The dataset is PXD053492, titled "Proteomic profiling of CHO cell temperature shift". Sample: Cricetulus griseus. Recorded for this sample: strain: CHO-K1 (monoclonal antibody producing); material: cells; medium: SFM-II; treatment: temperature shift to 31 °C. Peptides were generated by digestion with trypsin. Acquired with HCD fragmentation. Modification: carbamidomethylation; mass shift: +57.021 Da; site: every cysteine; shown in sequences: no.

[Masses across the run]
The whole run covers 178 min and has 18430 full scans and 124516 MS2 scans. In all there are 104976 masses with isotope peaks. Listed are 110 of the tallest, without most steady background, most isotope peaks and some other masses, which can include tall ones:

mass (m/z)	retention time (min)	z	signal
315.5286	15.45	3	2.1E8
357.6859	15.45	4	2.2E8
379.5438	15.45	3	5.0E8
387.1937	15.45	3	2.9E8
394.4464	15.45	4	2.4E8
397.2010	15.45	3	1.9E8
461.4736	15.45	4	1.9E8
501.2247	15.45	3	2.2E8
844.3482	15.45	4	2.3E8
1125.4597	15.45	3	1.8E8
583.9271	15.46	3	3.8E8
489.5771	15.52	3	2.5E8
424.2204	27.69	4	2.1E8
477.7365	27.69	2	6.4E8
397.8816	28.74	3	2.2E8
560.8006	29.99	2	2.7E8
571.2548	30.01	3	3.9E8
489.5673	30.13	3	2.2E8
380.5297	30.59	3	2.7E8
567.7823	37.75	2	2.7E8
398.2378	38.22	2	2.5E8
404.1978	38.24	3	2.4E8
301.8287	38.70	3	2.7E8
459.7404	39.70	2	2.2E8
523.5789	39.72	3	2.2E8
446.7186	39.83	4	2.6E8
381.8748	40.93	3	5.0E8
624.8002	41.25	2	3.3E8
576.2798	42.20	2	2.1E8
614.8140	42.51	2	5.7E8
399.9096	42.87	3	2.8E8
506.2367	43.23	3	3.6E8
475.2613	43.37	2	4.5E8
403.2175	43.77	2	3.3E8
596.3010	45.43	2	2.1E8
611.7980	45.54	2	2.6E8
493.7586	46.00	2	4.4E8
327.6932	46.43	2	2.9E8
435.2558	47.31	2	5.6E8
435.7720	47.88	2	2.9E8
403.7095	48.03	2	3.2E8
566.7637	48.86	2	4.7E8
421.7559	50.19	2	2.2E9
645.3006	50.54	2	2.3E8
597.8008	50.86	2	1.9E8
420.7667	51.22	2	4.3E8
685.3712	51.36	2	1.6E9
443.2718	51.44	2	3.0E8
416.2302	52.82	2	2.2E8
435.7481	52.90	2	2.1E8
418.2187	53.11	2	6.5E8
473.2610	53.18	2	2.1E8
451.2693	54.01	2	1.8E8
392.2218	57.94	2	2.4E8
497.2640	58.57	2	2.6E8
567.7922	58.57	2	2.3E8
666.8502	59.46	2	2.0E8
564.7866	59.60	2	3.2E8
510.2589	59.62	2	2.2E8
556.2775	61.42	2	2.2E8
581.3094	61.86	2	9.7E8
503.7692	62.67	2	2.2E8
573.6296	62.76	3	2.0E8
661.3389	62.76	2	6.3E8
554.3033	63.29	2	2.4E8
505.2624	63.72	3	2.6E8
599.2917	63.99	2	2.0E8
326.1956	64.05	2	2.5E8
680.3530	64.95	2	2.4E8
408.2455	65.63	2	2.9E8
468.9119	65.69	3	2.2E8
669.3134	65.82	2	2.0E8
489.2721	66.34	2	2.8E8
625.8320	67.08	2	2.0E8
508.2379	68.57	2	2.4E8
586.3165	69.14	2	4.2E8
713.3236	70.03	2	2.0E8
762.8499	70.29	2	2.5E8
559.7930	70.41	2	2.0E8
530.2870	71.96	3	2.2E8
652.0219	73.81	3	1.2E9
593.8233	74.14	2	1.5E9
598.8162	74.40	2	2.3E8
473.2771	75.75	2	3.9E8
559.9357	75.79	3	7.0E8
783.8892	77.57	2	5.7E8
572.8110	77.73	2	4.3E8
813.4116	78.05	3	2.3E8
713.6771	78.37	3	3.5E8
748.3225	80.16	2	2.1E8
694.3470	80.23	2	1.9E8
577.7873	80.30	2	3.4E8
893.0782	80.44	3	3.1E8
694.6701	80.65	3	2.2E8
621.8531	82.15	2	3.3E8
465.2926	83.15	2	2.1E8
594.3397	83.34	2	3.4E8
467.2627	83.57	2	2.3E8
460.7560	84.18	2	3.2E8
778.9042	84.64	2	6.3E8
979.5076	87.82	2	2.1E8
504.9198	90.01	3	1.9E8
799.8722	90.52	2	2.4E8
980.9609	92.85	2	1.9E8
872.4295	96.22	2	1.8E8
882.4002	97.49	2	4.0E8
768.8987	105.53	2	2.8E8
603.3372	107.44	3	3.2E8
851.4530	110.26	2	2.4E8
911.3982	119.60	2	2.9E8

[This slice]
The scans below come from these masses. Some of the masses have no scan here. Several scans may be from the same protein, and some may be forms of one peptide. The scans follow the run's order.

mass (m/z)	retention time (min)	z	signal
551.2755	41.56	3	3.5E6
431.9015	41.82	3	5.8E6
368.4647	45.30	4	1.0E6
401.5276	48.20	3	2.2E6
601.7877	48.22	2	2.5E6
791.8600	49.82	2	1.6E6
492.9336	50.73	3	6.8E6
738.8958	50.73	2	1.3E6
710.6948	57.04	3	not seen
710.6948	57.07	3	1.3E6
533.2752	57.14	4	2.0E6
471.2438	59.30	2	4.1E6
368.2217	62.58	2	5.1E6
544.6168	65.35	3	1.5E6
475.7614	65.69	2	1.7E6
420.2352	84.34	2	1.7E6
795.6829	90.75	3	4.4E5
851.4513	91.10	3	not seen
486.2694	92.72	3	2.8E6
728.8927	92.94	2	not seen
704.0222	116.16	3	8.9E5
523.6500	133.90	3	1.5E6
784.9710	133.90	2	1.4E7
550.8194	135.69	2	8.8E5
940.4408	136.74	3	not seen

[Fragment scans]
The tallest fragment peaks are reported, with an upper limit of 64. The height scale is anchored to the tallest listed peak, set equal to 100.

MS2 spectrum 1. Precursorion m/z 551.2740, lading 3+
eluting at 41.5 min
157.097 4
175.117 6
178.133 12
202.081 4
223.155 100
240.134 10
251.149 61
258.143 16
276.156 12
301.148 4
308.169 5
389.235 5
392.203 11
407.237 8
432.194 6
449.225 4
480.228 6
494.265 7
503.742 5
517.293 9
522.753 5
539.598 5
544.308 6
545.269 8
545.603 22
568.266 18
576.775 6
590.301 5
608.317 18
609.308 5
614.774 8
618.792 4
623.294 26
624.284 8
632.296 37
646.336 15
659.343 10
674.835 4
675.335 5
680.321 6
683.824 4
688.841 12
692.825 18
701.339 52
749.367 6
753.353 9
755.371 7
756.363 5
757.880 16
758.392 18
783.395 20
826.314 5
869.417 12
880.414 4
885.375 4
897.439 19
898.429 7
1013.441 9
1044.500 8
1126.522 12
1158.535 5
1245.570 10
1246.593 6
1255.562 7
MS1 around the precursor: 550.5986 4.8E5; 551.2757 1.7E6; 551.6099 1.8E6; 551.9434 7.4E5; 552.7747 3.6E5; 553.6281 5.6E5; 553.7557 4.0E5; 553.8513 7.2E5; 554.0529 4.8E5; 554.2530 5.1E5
Ions assigned:
157.097	internal-GV
202.081	internal-SN
223.155	a2+
251.149	b2+
258.143	y2-H2O+
276.156	y2+
301.148	internal-VSN
308.169	b3+
389.235	y3+
392.203	y6++
407.237	b4+
449.225	y7++
494.265	b5+
503.742	b9++
517.293	y4+
522.753	y8++
545.269	p-H2O+++
545.603	p-NH3+++
568.266	b10++
590.301	b6-H2O+
608.317	b6+
614.774	y10-NH3++
623.294	y10++
632.296	b11++
646.336	y5+
680.321	b12-NH3++
688.841	b12++
692.825	y12-NH3++
701.339	y12++
749.367	y13-NH3++
753.353	b13++
755.371	b7+
757.880	y13++
783.395	y6+
869.417	b8+
880.414	y7-NH3+
897.439	y7+
1044.500	y8+
1158.535	y9+
1245.570	y10+
Proposed sequence: HIGVSNFNHEQLEK
Reliability: 99%
Close rivals: none close
Protein: 1,5-anhydro-D-fructose reductase (Akr1e2, G3GR83)

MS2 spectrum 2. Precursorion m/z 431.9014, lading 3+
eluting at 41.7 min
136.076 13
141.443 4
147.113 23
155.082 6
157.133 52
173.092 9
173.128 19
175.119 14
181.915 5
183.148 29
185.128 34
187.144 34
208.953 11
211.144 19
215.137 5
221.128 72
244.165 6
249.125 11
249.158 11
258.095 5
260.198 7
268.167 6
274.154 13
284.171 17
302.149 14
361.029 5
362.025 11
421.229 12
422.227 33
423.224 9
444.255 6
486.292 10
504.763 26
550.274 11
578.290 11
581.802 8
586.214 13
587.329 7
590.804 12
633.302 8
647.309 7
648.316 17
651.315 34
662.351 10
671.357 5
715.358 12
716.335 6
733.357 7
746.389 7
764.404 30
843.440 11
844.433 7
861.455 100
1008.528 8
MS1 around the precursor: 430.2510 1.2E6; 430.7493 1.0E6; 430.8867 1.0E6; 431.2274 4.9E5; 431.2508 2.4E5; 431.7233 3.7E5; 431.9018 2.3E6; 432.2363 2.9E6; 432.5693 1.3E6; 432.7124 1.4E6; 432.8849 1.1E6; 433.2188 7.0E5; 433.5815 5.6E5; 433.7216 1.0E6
Ions assigned:
147.113	y1+
155.082	internal-AT-H2O
157.133	a2+
173.092	internal-AT
183.148	internal-PL-CO
185.128	b2+
187.144	internal-LT-CO
211.144	internal-PL
215.137	internal-LT
221.128	internal-TF-CO
249.125	internal-TF
268.167	b3-H2O+
284.171	y2+
421.229	y3+
422.227	y7-H2O++
504.763	y8++
550.274	y4+
578.290	internal-PLTEH
581.802	y10-H2O++
590.804	y10++
633.302	y5-H2O+
651.315	y5+
746.389	y6-H2O+
764.404	y6+
843.440	y7-H2O+
844.433	y7-NH3+
861.455	y7+
1008.528	y8+
Proposed sequence: LATFPLTEHHK
Reliability: 99%
Close rivals: none close
Protein: 1,5-anhydro-D-fructose reductase (Akr1e2, G3GR83)

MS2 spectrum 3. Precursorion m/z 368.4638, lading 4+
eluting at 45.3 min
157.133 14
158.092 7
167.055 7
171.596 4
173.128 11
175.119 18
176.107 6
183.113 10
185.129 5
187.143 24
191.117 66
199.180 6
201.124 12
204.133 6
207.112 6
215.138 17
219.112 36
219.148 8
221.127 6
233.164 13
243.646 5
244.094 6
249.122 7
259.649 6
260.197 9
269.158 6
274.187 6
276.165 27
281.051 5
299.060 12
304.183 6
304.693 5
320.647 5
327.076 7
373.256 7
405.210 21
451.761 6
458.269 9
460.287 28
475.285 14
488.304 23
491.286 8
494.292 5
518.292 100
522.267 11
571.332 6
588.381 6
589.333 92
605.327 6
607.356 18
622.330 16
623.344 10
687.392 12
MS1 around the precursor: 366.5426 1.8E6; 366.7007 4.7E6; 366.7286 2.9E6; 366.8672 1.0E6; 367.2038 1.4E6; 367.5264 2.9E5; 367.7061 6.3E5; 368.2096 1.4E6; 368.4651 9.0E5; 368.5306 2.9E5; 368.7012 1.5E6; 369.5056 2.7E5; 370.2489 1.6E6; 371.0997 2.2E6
Ions assigned: no ion series assigned
Proposed sequence: no confident match

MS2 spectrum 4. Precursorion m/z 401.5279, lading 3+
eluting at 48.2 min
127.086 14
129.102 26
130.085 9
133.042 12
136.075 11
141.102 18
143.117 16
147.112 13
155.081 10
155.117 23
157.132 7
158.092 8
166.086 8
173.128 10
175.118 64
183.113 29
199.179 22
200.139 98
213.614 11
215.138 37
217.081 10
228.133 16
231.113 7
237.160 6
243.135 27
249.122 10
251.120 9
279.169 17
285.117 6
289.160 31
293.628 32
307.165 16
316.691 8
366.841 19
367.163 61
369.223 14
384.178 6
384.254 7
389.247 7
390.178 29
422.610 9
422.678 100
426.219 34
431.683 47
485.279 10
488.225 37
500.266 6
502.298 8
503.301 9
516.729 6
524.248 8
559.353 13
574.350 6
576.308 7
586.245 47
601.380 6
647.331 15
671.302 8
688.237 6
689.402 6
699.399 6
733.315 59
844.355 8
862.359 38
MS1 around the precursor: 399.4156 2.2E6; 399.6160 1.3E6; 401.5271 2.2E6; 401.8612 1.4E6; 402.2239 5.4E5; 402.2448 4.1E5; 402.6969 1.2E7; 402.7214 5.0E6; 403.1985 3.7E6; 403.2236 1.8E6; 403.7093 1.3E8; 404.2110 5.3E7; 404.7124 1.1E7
Ions assigned:
133.042	imm. C(cam)
158.092	y1-NH3+
175.118	y1+
200.139	a2+
213.614	y3++
215.138	internal-IE-CO
228.133	b2+
243.135	internal-IE
285.117	y4-NH3++
289.160	y2+
293.628	y4++
367.163	y5++
422.678	y6-H2O++
426.219	y3+
431.683	y6++
488.225	y7++
586.245	y4+
733.315	y5+
844.355	y6-H2O+
862.359	y6+
Proposed sequence: NLIEFCHNR
Reliability: 99%
Close rivals: none close
Protein: 1,5-anhydro-D-fructose reductase (Akr1e2, G3GR83)

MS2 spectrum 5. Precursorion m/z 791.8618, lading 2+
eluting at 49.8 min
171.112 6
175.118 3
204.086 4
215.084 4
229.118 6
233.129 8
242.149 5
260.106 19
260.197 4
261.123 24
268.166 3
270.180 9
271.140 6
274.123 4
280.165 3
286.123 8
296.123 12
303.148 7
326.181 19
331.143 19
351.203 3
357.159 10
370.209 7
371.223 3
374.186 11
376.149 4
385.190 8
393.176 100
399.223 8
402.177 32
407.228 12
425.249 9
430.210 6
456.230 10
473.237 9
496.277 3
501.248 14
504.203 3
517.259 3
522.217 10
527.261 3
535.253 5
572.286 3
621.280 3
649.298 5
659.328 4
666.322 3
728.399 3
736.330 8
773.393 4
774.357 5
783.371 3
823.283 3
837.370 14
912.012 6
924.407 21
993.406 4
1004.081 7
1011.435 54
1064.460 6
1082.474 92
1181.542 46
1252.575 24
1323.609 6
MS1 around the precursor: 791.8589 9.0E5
Ions assigned:
171.112	internal-AV
229.118	internal-DL
242.149	internal-AAV
260.106	b3+
260.197	y2+
274.123	internal-MAA
303.148	a4+
331.143	b4+
374.186	a5+
402.177	b5+
501.248	b6+
535.253	y4+
572.286	b7+
649.298	y5+
659.328	b8+
736.330	y6+
837.370	y7+
924.407	y8+
1011.435	y9+
1064.460	y10-H2O+
1082.474	y10+
1181.542	y11+
1252.575	y12+
1323.609	y13+
Proposed sequence: AGMAAVASSTSNCDLK
Reliability: 99%
Close rivals: none close
Protein: Arachidonate--CoA ligase (I79_020398, G3I9Y6)

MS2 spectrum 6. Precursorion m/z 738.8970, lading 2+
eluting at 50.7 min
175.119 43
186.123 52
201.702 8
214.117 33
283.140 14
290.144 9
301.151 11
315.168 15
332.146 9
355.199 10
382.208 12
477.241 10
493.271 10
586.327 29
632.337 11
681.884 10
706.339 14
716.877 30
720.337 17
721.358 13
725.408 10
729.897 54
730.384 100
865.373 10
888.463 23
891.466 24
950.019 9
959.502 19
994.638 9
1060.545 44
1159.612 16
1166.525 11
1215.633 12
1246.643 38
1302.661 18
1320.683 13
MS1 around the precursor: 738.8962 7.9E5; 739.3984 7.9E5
Ions assigned:
175.119	y1+
186.123	a2+
214.117	b2+
283.140	b3-H2O+
301.151	b3+
382.208	b4-H2O+
586.327	y6+
632.337	y12++
681.884	y13++
725.408	y7-NH3+
729.897	p-H2O++
730.384	p-NH3++
888.463	y8-NH3+
891.466	b8+
959.502	y9-NH3+
1060.545	y10-NH3+
1159.612	y11-NH3+
1215.633	b12+
1246.643	y12-NH3+
1302.661	b13+
Proposed sequence: NVSVTAYRPLGGSR
Reliability: 90%
Close rivals: none close
Protein: 1,5-anhydro-D-fructose reductase (Akr1e2, G3GR83)

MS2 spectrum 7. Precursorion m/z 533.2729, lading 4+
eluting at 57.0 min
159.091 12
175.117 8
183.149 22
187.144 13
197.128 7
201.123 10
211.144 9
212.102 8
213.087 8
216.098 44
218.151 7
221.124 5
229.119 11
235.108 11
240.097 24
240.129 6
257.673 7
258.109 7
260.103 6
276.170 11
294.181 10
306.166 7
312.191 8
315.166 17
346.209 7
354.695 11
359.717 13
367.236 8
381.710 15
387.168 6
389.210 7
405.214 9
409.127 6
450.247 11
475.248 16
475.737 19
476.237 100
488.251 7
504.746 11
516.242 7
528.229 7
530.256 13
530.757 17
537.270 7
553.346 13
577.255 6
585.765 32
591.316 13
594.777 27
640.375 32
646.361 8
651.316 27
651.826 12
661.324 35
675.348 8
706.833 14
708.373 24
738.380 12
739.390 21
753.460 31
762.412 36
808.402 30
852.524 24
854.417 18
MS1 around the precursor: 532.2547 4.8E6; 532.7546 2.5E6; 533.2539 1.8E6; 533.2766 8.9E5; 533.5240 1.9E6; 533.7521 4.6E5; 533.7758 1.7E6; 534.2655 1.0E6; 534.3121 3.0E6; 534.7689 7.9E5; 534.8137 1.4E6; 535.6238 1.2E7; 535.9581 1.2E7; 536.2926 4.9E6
Ions assigned:
276.170	b2+
294.181	b5++
312.191	internal-PIT
381.710	y6++
389.210	y3+
488.251	internal-PYLN
530.256	y8++
530.757	y8++ isotope
585.765	y9-H2O++
594.777	y9++
651.316	y10++
706.833	y11-NH3++
762.412	y6+
Proposed sequence: FKPITNQIECHPYLNQK
Reliability: 99%
Close rivals: none close
Protein: 1,5-anhydro-D-fructose reductase (Akr1e2, G3GR83)
Further peaks fit a co-eluting peptide: EQFWEQAK, charge 2, m/z 533.25; its peaks: y2+ 218.151, b2+ 258.109, y3+ 346.209, y4+ 475.248, y5+ 661.324, y6+ 808.402

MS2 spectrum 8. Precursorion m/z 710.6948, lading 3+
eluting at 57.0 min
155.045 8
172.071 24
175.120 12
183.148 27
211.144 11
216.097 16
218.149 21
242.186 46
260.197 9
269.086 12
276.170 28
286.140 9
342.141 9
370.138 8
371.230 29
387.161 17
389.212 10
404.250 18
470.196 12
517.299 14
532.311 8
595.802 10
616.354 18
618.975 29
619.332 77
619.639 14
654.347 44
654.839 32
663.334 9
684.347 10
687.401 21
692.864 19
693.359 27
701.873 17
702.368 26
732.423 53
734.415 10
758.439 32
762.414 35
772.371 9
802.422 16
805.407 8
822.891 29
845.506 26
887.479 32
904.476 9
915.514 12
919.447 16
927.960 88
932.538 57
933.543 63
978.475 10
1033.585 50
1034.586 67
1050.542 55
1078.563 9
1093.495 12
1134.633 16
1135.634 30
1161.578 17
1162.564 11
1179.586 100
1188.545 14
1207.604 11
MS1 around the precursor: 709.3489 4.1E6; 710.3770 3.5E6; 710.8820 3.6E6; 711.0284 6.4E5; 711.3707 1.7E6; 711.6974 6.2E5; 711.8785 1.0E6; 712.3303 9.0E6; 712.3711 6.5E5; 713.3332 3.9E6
The same neutral mass as scan 7, at another charge and at about the same time. Recurring here: scan 7's b2+, y3+ and y6+.
Ions assigned:
276.170	b2+
389.212	y3+
618.975	y15+++
762.414	y6+
772.371	y12++
822.891	y13++
919.447	b15-H2O++
927.960	y15++
1188.545	y9+
Proposed sequence: FKPITNQIECHPYLNQK
Reliability: 90%
Close rivals: none close
Protein: 1,5-anhydro-D-fructose reductase (Akr1e2, G3GR83)
Further peaks fit a co-eluting peptide: LKEYEAAVEQLK, charge 2, m/z 710.88; its peaks: b2+ 242.186, y2+ 260.197, b3+ 371.230, y4+ 517.299, b5+ 663.334, y6+ 687.401, y7+ 758.439, b7+ 805.407, y8+ 887.479, b8+ 904.476, y9+ 1050.542, b10+ 1161.578, y10+ 1179.586

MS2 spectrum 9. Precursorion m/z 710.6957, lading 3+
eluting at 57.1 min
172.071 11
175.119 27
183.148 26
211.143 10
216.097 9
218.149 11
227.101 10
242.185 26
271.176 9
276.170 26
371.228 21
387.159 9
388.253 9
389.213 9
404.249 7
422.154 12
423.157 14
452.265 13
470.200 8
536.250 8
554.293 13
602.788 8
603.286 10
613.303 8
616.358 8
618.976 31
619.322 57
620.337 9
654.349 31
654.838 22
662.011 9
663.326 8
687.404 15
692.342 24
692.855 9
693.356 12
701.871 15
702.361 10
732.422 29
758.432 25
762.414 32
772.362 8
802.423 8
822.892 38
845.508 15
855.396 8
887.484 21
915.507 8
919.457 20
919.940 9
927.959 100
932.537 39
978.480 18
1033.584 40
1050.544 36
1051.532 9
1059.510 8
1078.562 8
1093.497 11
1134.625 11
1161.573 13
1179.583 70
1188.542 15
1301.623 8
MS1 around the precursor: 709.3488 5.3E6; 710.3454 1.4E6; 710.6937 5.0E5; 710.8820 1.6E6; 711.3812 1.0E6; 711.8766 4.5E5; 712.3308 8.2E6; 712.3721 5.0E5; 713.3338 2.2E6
Same precursor as scan 8 and at about the same time. Recurring here: scan 8's b2+, y3+, y6+, y9+, y12++, y13++, y15++ and y15+++.
Ions assigned:
276.170	b2+
389.213	y3+
554.293	internal-PITNQ
618.976	y15+++
762.414	y6+
772.362	y12++
822.892	y13++
919.457	b15-H2O++
919.940	b15-NH3++
927.959	y15++
1059.510	y8+
1188.542	y9+
1301.623	y10+
Proposed sequence: FKPITNQIECHPYLNQK
Reliability: 99%
Close rivals: none close
Protein: 1,5-anhydro-D-fructose reductase (Akr1e2, G3GR83)
Further peaks fit a co-eluting peptide: GNNTTSLLSQSVAK, charge 2, m/z 710.37; its peaks: b2+ 172.071, y2+ 218.149, b4+ 387.159, y4+ 404.249, y7+ 732.422, y8+ 845.508, y9+ 932.537, y10+ 1033.584

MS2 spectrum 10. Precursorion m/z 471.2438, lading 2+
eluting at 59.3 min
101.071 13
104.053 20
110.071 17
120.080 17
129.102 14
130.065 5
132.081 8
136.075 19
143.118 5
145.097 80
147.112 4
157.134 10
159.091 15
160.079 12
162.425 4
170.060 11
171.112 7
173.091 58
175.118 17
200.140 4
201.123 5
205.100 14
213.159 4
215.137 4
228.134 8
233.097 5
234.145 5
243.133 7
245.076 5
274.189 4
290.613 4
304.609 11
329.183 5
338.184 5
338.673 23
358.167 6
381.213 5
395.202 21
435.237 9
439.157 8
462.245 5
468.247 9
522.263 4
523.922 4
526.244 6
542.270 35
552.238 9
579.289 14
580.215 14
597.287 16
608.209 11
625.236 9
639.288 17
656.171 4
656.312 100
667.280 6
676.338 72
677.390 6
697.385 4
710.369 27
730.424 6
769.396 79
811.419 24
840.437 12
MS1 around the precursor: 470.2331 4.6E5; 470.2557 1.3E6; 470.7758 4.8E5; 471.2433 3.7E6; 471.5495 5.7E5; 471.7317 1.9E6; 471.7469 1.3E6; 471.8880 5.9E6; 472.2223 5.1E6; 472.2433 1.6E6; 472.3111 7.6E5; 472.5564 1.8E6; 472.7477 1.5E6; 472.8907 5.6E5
Ions assigned:
120.080	imm. F
136.075	imm. Y
145.097	a2+
173.091	b2+
175.118	y1+
200.140	internal-IN-CO
228.134	internal-IN
338.184	y2+
395.202	y3+
542.270	y4+
639.288	y5-NH3+
656.312	y5+
769.396	y6+
840.437	y7+
Proposed sequence: TAINFGYR
Reliability: 99%
Close rivals: none close
Protein: 1,5-anhydro-D-fructose reductase (Akr1e2, G3GR83)
Further peaks fit a co-eluting peptide: MTLESFSK, charge 2, m/z 471.73; its peaks: y1+ 147.112, b2+ 233.097, y2+ 234.145, y3+ 381.213, y5+ 597.287, y6+ 710.369, y7+ 811.419

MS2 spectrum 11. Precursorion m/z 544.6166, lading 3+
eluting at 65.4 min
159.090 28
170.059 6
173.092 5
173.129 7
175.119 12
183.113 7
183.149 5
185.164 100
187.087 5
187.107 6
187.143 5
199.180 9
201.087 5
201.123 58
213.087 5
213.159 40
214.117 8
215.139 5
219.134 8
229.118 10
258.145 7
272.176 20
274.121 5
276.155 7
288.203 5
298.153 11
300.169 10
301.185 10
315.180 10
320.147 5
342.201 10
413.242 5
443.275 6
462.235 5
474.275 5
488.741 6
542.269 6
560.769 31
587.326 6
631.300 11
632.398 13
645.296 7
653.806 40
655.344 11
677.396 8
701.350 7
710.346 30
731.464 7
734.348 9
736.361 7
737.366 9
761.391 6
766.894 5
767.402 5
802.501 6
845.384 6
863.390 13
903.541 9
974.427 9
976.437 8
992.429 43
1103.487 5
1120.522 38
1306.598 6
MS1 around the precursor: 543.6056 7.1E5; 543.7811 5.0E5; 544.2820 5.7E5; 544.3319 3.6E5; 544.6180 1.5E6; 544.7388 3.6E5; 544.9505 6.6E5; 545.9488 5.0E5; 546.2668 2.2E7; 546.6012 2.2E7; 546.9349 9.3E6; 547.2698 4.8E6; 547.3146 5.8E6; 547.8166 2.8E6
Ions assigned:
159.090	imm. W
185.164	a2+
213.159	b2+
258.145	y2-H2O+
272.176	internal-IW-CO
276.155	y2+
300.169	internal-IW
315.180	internal-WK
462.235	y3+
560.769	y9++
645.296	y10-NH3++
653.806	y10++
701.350	y11-H2O++
710.346	y11++
734.348	y6+
766.894	y12++
767.402	y12++ isotope
845.384	y7-H2O+
863.390	y7+
974.427	y8-H2O+
992.429	y8+
1103.487	y9-NH3+
1120.522	y9+
1306.598	y10+
Proposed sequence: VIIWKEENGTWEK
Reliability: 99%
Close rivals: none close
Protein: Protein SEC13 homolog (Sec13, G3GX44)

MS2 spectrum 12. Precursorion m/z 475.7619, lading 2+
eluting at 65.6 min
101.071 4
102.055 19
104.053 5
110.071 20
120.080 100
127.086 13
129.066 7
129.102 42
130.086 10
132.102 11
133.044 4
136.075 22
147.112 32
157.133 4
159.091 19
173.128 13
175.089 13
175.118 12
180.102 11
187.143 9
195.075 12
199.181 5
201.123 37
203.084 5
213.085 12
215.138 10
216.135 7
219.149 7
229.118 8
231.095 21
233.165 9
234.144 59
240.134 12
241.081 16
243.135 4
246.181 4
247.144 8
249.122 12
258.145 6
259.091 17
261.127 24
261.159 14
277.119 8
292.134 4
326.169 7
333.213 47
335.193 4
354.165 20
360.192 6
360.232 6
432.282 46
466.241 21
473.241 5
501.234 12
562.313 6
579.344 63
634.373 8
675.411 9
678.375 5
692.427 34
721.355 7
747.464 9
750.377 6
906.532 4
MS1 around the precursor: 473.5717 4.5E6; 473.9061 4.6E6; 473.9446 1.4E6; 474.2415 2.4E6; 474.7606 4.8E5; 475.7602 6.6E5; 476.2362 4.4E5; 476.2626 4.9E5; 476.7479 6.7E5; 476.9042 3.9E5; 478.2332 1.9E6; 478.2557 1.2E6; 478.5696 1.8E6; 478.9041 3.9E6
Ions assigned:
102.055	a1+
120.080	imm. F
129.102	y1-H2O+
130.086	y1-NH3+
147.112	y1+
215.138	internal-EL-CO
216.135	y2-H2O+
219.149	internal-FV-CO
231.095	a2+
233.165	internal-LF-CO
234.144	y2+
241.081	b2-H2O+
243.135	internal-EL
247.144	internal-FV
259.091	b2+
261.159	internal-LF
333.213	y3+
354.165	b3-H2O+
432.282	y4+
501.234	b4-H2O+
562.313	y5-NH3+
579.344	y5+
675.411	y6-NH3+
692.427	y6+
Proposed sequence: EELFVVSK
Reliability: 99%
Close rivals: none close
Protein: 1,5-anhydro-D-fructose reductase (Akr1e2, G3GR83)

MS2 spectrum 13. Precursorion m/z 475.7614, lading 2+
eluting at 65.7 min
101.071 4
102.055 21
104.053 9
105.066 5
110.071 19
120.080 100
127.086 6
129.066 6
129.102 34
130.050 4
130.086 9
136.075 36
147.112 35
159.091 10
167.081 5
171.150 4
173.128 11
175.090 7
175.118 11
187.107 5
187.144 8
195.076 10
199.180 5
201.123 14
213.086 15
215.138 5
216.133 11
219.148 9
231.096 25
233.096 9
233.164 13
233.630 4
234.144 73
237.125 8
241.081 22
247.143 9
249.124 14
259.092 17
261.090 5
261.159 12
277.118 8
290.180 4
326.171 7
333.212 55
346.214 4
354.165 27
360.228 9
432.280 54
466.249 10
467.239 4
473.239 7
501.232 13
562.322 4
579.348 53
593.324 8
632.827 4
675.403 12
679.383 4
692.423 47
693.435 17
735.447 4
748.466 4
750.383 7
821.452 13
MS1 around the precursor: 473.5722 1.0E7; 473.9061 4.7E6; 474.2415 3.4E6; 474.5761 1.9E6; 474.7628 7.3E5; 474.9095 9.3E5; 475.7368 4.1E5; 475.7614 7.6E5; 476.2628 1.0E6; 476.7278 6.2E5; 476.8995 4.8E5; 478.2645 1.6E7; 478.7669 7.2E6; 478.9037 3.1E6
The same precursor as scan 12 and at about the same time. Shared peaks include scan 12's b2+, y1+, y2+, y3+, y4+ and y5+.
Ions assigned:
102.055	a1+
120.080	imm. F
129.102	y1-H2O+
130.086	y1-NH3+
147.112	y1+
187.107	internal-VS
216.133	y2-H2O+
219.148	internal-FV-CO
231.096	a2+
233.164	internal-LF-CO
234.144	y2+
241.081	b2-H2O+
247.143	internal-FV
259.092	b2+
261.159	internal-LF
290.180	y5++
333.212	y3+
346.214	internal-FVV
354.165	b3-H2O+
360.228	internal-LFV
432.280	y4+
501.232	b4-H2O+
562.322	y5-NH3+
579.348	y5+
675.403	y6-NH3+
Proposed sequence: EELFVVSK
Reliability: 99%
Close rivals: none close
Protein: 1,5-anhydro-D-fructose reductase (Akr1e2, G3GR83)

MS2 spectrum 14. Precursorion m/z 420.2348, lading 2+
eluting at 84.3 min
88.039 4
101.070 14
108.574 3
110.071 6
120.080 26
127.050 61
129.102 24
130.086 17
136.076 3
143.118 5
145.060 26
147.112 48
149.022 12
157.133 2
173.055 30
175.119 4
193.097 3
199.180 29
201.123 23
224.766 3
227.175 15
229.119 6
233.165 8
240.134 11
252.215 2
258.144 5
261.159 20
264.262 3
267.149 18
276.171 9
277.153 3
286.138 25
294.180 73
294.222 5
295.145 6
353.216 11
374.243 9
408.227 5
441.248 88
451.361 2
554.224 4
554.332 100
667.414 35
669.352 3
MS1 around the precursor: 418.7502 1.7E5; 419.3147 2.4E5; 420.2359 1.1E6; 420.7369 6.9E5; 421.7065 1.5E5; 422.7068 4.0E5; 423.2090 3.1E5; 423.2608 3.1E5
Ions assigned:
88.039	imm. D
120.080	imm. F
129.102	y1-H2O+
130.086	y1-NH3+
145.060	a2+
147.112	y1+
173.055	b2+
199.180	internal-II-CO
201.123	internal-DI-CO
227.175	internal-II
229.119	internal-DI
233.165	internal-IF-CO
258.144	a3+
261.159	internal-IF
267.149	internal-FF-CO
276.171	y2-H2O+
277.153	y2-NH3+
286.138	b3+
294.180	y2+
295.145	internal-FF
374.243	internal-IIF
408.227	internal-IFF
441.248	y3+
554.332	y4+
667.414	y5+
Proposed sequence: GDIIFFK
Reliability: 99%
Close rivals: none close
Protein: Obg-like ATPase 1 (Ola1, A0A8C2LGT8)

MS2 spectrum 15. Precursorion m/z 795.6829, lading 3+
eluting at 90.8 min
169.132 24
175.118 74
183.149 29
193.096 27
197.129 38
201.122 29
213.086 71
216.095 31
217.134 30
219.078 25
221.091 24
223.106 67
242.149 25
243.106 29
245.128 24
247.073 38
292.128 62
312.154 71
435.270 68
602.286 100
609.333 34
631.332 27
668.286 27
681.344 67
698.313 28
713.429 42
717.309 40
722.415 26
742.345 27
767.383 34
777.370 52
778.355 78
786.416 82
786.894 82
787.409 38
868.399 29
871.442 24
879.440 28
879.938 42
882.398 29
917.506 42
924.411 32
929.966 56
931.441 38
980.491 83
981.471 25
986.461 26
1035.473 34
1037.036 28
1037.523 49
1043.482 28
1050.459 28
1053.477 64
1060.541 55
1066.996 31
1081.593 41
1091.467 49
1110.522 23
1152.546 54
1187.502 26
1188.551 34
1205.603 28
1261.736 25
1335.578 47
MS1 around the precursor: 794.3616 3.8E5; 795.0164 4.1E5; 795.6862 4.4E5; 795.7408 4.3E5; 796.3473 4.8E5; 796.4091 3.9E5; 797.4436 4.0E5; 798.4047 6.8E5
Ions assigned:
175.118	y1+
216.095	b2+
245.128	y2-NH3+
602.286	y5+
668.286	y11++
717.309	y6+
931.441	y8+
1050.459	b10+
1091.467	y9+
1335.578	y11+
Proposed sequence: TNSQASAENFPFCTIDPNESR
Reliability: 90%
Close rivals: none close
Protein: Obg-like ATPase 1 (Ola1, A0A8C2LGT8)

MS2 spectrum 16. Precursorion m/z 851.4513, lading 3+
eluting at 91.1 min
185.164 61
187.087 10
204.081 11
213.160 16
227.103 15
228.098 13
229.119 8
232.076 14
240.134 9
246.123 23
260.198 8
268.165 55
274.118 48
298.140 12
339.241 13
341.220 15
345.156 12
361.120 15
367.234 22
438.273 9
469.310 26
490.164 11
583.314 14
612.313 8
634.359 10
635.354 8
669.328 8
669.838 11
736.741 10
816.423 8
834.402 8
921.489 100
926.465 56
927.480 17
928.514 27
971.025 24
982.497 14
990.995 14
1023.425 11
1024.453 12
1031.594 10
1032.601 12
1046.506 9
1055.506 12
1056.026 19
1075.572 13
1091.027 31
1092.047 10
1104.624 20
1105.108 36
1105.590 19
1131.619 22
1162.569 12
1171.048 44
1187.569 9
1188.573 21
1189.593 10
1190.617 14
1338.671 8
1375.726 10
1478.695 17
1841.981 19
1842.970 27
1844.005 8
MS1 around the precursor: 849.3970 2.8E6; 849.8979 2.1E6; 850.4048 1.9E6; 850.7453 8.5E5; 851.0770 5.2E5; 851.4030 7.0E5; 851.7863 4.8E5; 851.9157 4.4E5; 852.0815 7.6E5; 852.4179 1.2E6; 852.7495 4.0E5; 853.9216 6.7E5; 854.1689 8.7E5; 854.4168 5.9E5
Ions assigned:
240.134	internal-APA
246.123	a2+
260.198	y2+
268.165	internal-PAV
274.118	b2+
345.156	b3+
367.234	internal-PAVV
583.314	internal-PGSLID
612.313	b6+
634.359	y5+
736.741	y21+++
921.489	y17++
971.025	y18++
1104.624	y21++
1131.619	y10+
1841.981	y17+
1842.970	y17+ isotope
Proposed sequence: SWAPAVVPGSLIDQPSGQKPNYIK
Reliability: 90%
Close rivals: none close
Protein: Protein SEC13 homolog (Sec13, G3GX44)

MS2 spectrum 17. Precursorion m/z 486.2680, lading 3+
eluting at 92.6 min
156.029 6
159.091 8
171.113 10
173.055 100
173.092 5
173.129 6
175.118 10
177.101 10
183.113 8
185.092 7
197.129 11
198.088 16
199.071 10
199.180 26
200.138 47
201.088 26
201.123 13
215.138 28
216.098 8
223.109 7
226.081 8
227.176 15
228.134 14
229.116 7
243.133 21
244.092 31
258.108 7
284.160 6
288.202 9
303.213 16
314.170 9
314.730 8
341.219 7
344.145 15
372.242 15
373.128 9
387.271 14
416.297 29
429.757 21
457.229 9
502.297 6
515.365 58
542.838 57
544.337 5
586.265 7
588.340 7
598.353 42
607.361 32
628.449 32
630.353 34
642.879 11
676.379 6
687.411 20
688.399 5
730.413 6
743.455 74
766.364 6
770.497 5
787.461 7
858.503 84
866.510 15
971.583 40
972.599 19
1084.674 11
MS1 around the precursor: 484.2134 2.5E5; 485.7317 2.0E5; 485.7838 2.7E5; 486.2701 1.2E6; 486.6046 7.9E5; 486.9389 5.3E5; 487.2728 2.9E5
Ions assigned:
173.055	b2+
173.092	internal-AE-CO
199.180	internal-LL-CO
200.138	y3-NH3++
201.088	internal-AE
201.123	internal-LD-CO
215.138	internal-EL-CO
216.098	a3+
226.081	b3-H2O+
227.176	internal-LL
229.116	internal-LD
243.133	internal-EL
244.092	b3+
258.108	internal-GAE
303.213	y2+
314.170	internal-AEL
314.730	y5++
344.145	internal-LDD
372.242	y6++
416.297	y3+
429.757	y7++
457.229	internal-LLDD
515.365	y4+
542.838	y9++
598.353	y10-H2O++
607.361	y10++
628.449	y5+
642.879	y11++
858.503	y7+
971.583	y8+
1084.674	y9+
Proposed sequence: DGAELLDDIVIRK
Reliability: 99%
Close rivals: none close
Protein: 1,5-anhydro-D-fructose reductase (Akr1e2, G3GR83)

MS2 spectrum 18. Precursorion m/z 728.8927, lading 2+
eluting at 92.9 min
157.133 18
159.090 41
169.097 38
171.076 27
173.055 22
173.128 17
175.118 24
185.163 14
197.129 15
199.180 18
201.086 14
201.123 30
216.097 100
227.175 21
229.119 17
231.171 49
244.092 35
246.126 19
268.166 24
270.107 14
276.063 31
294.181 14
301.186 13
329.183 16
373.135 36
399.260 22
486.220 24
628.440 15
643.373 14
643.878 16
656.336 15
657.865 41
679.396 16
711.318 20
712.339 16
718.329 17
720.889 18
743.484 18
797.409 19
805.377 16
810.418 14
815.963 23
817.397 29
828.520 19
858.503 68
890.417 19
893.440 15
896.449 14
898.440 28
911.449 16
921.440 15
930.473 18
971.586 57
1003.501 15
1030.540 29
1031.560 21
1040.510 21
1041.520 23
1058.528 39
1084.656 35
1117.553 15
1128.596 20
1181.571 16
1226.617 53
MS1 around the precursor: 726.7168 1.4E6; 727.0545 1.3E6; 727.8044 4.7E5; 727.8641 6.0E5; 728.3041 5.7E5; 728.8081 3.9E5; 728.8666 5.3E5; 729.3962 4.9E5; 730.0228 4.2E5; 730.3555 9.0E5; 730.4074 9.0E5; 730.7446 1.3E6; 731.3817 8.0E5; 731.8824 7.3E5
The same neutral mass as scan 17, in a different charge state and at about the same time. Recurring here: that scan's b2+, b3+, y7+ and y8+.
Ions assigned:
173.055	b2+
216.097	a3+
244.092	b3+
373.135	b4+
486.220	b5+
743.484	y6+
858.503	y7+
971.586	y8+
1041.520	b10+
Proposed sequence: DGAELLDDIVIRK
Reliability: 90%
Close rivals: none close
Protein: 1,5-anhydro-D-fructose reductase (Akr1e2, G3GR83)

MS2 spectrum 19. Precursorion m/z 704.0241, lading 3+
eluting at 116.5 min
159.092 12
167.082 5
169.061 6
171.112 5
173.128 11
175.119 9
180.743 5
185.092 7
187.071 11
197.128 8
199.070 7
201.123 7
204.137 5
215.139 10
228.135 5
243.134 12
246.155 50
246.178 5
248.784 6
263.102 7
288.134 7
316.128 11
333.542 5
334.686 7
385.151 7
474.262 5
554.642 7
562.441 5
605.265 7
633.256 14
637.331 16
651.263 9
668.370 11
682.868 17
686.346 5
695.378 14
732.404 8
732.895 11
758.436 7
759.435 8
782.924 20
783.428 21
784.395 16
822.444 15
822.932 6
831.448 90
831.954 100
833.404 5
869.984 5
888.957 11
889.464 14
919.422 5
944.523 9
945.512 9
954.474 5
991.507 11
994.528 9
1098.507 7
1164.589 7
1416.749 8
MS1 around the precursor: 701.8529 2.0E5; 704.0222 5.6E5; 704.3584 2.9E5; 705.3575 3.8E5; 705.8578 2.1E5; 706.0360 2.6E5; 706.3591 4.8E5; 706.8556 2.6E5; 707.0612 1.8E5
Ions assigned:
169.061	b2-H2O+
173.128	internal-TV-CO
175.119	y1+
187.071	b2+
201.123	internal-TV
246.155	y2+
263.102	internal-FD
316.128	b3-H2O+
474.262	y4+
637.331	y5+
668.370	internal-PTVVRD
682.868	y11++
732.404	y12++
782.924	y13++
783.428	y13++ isotope
784.395	y6+
822.444	y14-H2O++
822.932	y14-NH3++
831.448	y14++
831.954	y14++ isotope
888.957	y15++
889.464	y15++ isotope
994.528	y8+
1098.507	b10-H2O+
Proposed sequence: EGFDPTVVRDPLFYLDAR
Reliability: 99%
Close rivals: none close
Protein: Arachidonate--CoA ligase (I79_020398, G3I9Y6)

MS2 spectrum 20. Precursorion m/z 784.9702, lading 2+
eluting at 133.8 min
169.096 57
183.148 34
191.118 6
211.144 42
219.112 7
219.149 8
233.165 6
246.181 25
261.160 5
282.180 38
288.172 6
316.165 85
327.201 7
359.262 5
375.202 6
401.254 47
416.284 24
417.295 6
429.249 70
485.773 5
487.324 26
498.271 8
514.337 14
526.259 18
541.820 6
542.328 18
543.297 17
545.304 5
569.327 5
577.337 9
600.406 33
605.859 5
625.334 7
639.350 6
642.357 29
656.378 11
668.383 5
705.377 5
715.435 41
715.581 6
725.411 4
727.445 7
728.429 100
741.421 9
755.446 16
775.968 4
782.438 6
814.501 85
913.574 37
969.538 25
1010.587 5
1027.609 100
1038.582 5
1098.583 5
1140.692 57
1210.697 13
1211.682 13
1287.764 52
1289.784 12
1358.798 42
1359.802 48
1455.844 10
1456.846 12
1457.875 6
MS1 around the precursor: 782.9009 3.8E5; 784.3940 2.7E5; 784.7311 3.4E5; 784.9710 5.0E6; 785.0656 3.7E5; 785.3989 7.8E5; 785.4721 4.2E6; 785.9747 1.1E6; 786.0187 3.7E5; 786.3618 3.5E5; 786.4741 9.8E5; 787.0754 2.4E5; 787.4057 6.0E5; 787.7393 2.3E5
Ions assigned:
169.096	internal-PA
183.148	a2+
191.118	internal-AF-CO
211.144	b2+
219.112	internal-AF
233.165	internal-FL-CO
246.181	y2+
261.160	internal-FL
282.180	b3+
316.165	internal-PAF
327.201	internal-LNV
359.262	y3+
375.202	internal-FLN
401.254	a4+
416.284	y4+
429.249	b4+
487.324	y5+
514.337	a5+
542.328	b5+
600.406	y6+
639.350	b6-NH3+
642.357	internal-PAFLNV
656.378	b6+
715.435	y7+
727.445	a7+
728.429	y14++
755.446	b7+
775.968	p-H2O++
814.501	y8+
913.574	y9+
969.538	b9+
1010.587	y10-NH3+
1027.609	y10+
1140.692	y11+
1210.697	b12+
1287.764	y12+
1358.798	y13+
1359.802	y13+ isotope
1455.844	y14+
1456.846	y14+ isotope
Proposed sequence: IPAFLNVVDIAGLVK
Reliability: 99%
Close rivals: none close
Protein: Obg-like ATPase 1 (Ola1, A0A8C2LGT8)

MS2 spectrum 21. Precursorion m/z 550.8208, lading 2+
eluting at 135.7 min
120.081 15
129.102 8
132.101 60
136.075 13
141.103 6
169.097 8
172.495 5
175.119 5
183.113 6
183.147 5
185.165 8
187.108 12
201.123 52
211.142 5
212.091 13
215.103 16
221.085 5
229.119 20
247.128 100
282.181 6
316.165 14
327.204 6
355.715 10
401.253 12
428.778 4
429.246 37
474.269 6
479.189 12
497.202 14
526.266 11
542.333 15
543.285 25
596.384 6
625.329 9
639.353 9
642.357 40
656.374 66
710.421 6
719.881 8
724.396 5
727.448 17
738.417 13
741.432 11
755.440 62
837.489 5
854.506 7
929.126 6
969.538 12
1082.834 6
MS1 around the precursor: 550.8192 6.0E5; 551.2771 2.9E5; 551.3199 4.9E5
Compared with scan 20, the neutral mass is about 468.30 Da lighter. The peaks in common include that scan's b2+, b3+, b4+, b5+, b6+, b7+ and b9+. Shifted by that mass: scan 20's y6+ to 132.101 (y1+ here).
Ions assigned:
120.081	imm. F
132.101	y1+
141.103	internal-PA-CO
169.097	internal-PA
183.147	a2+
187.108	internal-VD-CO
211.142	b2+
215.103	internal-VD
229.119	y2-H2O+
247.128	y2+
282.181	b3+
316.165	internal-PAF
327.204	internal-LNV
401.253	a4+
429.246	b4+
474.269	internal-FLNV
542.333	b5+
639.353	b6-NH3+
642.357	internal-PAFLNV
656.374	b6+
727.448	a7+
738.417	b7-NH3+
755.440	b7+
837.489	b8-NH3+
854.506	b8+
969.538	b9+
Proposed sequence: IPAFLNVVDI
Reliability: 99%
Close rivals: none close
Protein: Obg-like ATPase 1 (Ola1, A0A8C2LGT8)

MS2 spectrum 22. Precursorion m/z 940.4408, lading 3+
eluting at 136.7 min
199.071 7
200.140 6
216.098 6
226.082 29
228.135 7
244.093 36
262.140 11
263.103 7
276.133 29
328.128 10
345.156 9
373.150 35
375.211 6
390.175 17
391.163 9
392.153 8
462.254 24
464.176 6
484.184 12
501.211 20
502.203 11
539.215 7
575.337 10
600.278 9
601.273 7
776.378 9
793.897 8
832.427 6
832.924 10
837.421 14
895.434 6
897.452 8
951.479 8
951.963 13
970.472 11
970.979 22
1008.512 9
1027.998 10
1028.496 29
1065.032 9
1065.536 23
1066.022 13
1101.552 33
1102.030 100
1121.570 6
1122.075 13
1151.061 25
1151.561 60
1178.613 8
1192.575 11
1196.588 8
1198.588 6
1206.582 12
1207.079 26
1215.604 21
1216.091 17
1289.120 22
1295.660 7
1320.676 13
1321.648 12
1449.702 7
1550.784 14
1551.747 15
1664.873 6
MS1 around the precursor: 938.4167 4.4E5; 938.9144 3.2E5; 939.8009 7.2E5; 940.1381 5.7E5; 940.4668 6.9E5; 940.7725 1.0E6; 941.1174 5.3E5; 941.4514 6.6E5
Ions assigned:
216.098	a2+
226.082	b2-H2O+
244.093	b2+
262.140	y2+
373.150	b3-H2O+
390.175	internal-NFQ
391.163	b3+
462.254	y4+
501.211	b4-H2O+
502.203	b4-NH3+
539.215	internal-FDFE
575.337	y5+
600.278	b5-H2O+
601.273	b5-NH3+
832.427	y14++
832.924	y14++ isotope
970.472	y16++
970.979	y16++ isotope
1027.998	y17++
1151.061	y19++
1151.561	y19++ isotope
1192.575	y10+
1206.582	y20-NH3++
1207.079	y20-NH3++ isotope
1320.676	y11+
1449.702	y12+
1550.784	y13+
Proposed sequence: ENFQVFDFELTEKDMEELLSLDK
Reliability: 99%
Close rivals: none close
Protein: 1,5-anhydro-D-fructose reductase (Akr1e2, G3GR83)

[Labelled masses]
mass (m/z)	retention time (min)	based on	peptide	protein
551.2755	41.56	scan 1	HIGVSNFNHEQLEK	Akr1e2
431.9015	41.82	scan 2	LATFPLTEHHK	Akr1e2
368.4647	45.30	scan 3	unlabelled	-
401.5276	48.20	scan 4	NLIEFCHNR	Akr1e2
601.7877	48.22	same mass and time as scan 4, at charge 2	NLIEFCHNR	Akr1e2
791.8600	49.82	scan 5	AGMAAVASSTSNCDLK	Arachidonate--CoA ligase (G3I9Y6)
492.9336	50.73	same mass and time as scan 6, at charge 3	NVSVTAYRPLGGSR	Akr1e2
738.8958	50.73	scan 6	NVSVTAYRPLGGSR	Akr1e2
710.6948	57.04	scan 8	FKPITNQIECHPYLNQK	Akr1e2
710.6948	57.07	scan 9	FKPITNQIECHPYLNQK	Akr1e2
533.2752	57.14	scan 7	FKPITNQIECHPYLNQK	Akr1e2
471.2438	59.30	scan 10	TAINFGYR	Akr1e2
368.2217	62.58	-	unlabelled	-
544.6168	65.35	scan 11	VIIWKEENGTWEK	Sec13
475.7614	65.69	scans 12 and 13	EELFVVSK	Akr1e2
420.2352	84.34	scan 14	GDIIFFK	Ola1
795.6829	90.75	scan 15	TNSQASAENFPFCTIDPNESR	Ola1
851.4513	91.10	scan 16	SWAPAVVPGSLIDQPSGQKPNYIK	Sec13
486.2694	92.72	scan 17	DGAELLDDIVIRK	Akr1e2
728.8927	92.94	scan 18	DGAELLDDIVIRK	Akr1e2
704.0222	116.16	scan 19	EGFDPTVVRDPLFYLDAR	Arachidonate--CoA ligase (G3I9Y6)
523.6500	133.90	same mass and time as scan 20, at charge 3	IPAFLNVVDIAGLVK	Ola1
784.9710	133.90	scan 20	IPAFLNVVDIAGLVK	Ola1
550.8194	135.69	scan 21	IPAFLNVVDI	Ola1
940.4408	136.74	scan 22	ENFQVFDFELTEKDMEELLSLDK	Akr1e2

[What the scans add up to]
- Scans 1, 2, 4, 6, 7, 8, 9, 10, 12, 13, 17, 18 and 22: 9 peptides of 1,5-anhydro-D-fructose reductase (Akr1e2, G3GR83). These scans cover residues 25-32, 62-69, 147-160, 169-221, 257-279 and 283-293 of its 301 residues.
- Scans 5 and 19: 2 peptides of Arachidonate--CoA ligase (I79_020398, G3I9Y6). These scans cover residues 548-563 and 604-621 of its 643 residues.
- Scans 11 and 16: 2 peptides of Protein SEC13 homolog (Sec13, G3GX44). These scans cover residues 83-95 and 157-180 of its 322 residues.
- Scans 14, 15, 20 and 21: 4 peptides of Obg-like ATPase 1 (Ola1, A0A8C2LGT8). These scans cover residues 43-63, 84-98 and 380-386 of its 396 residues.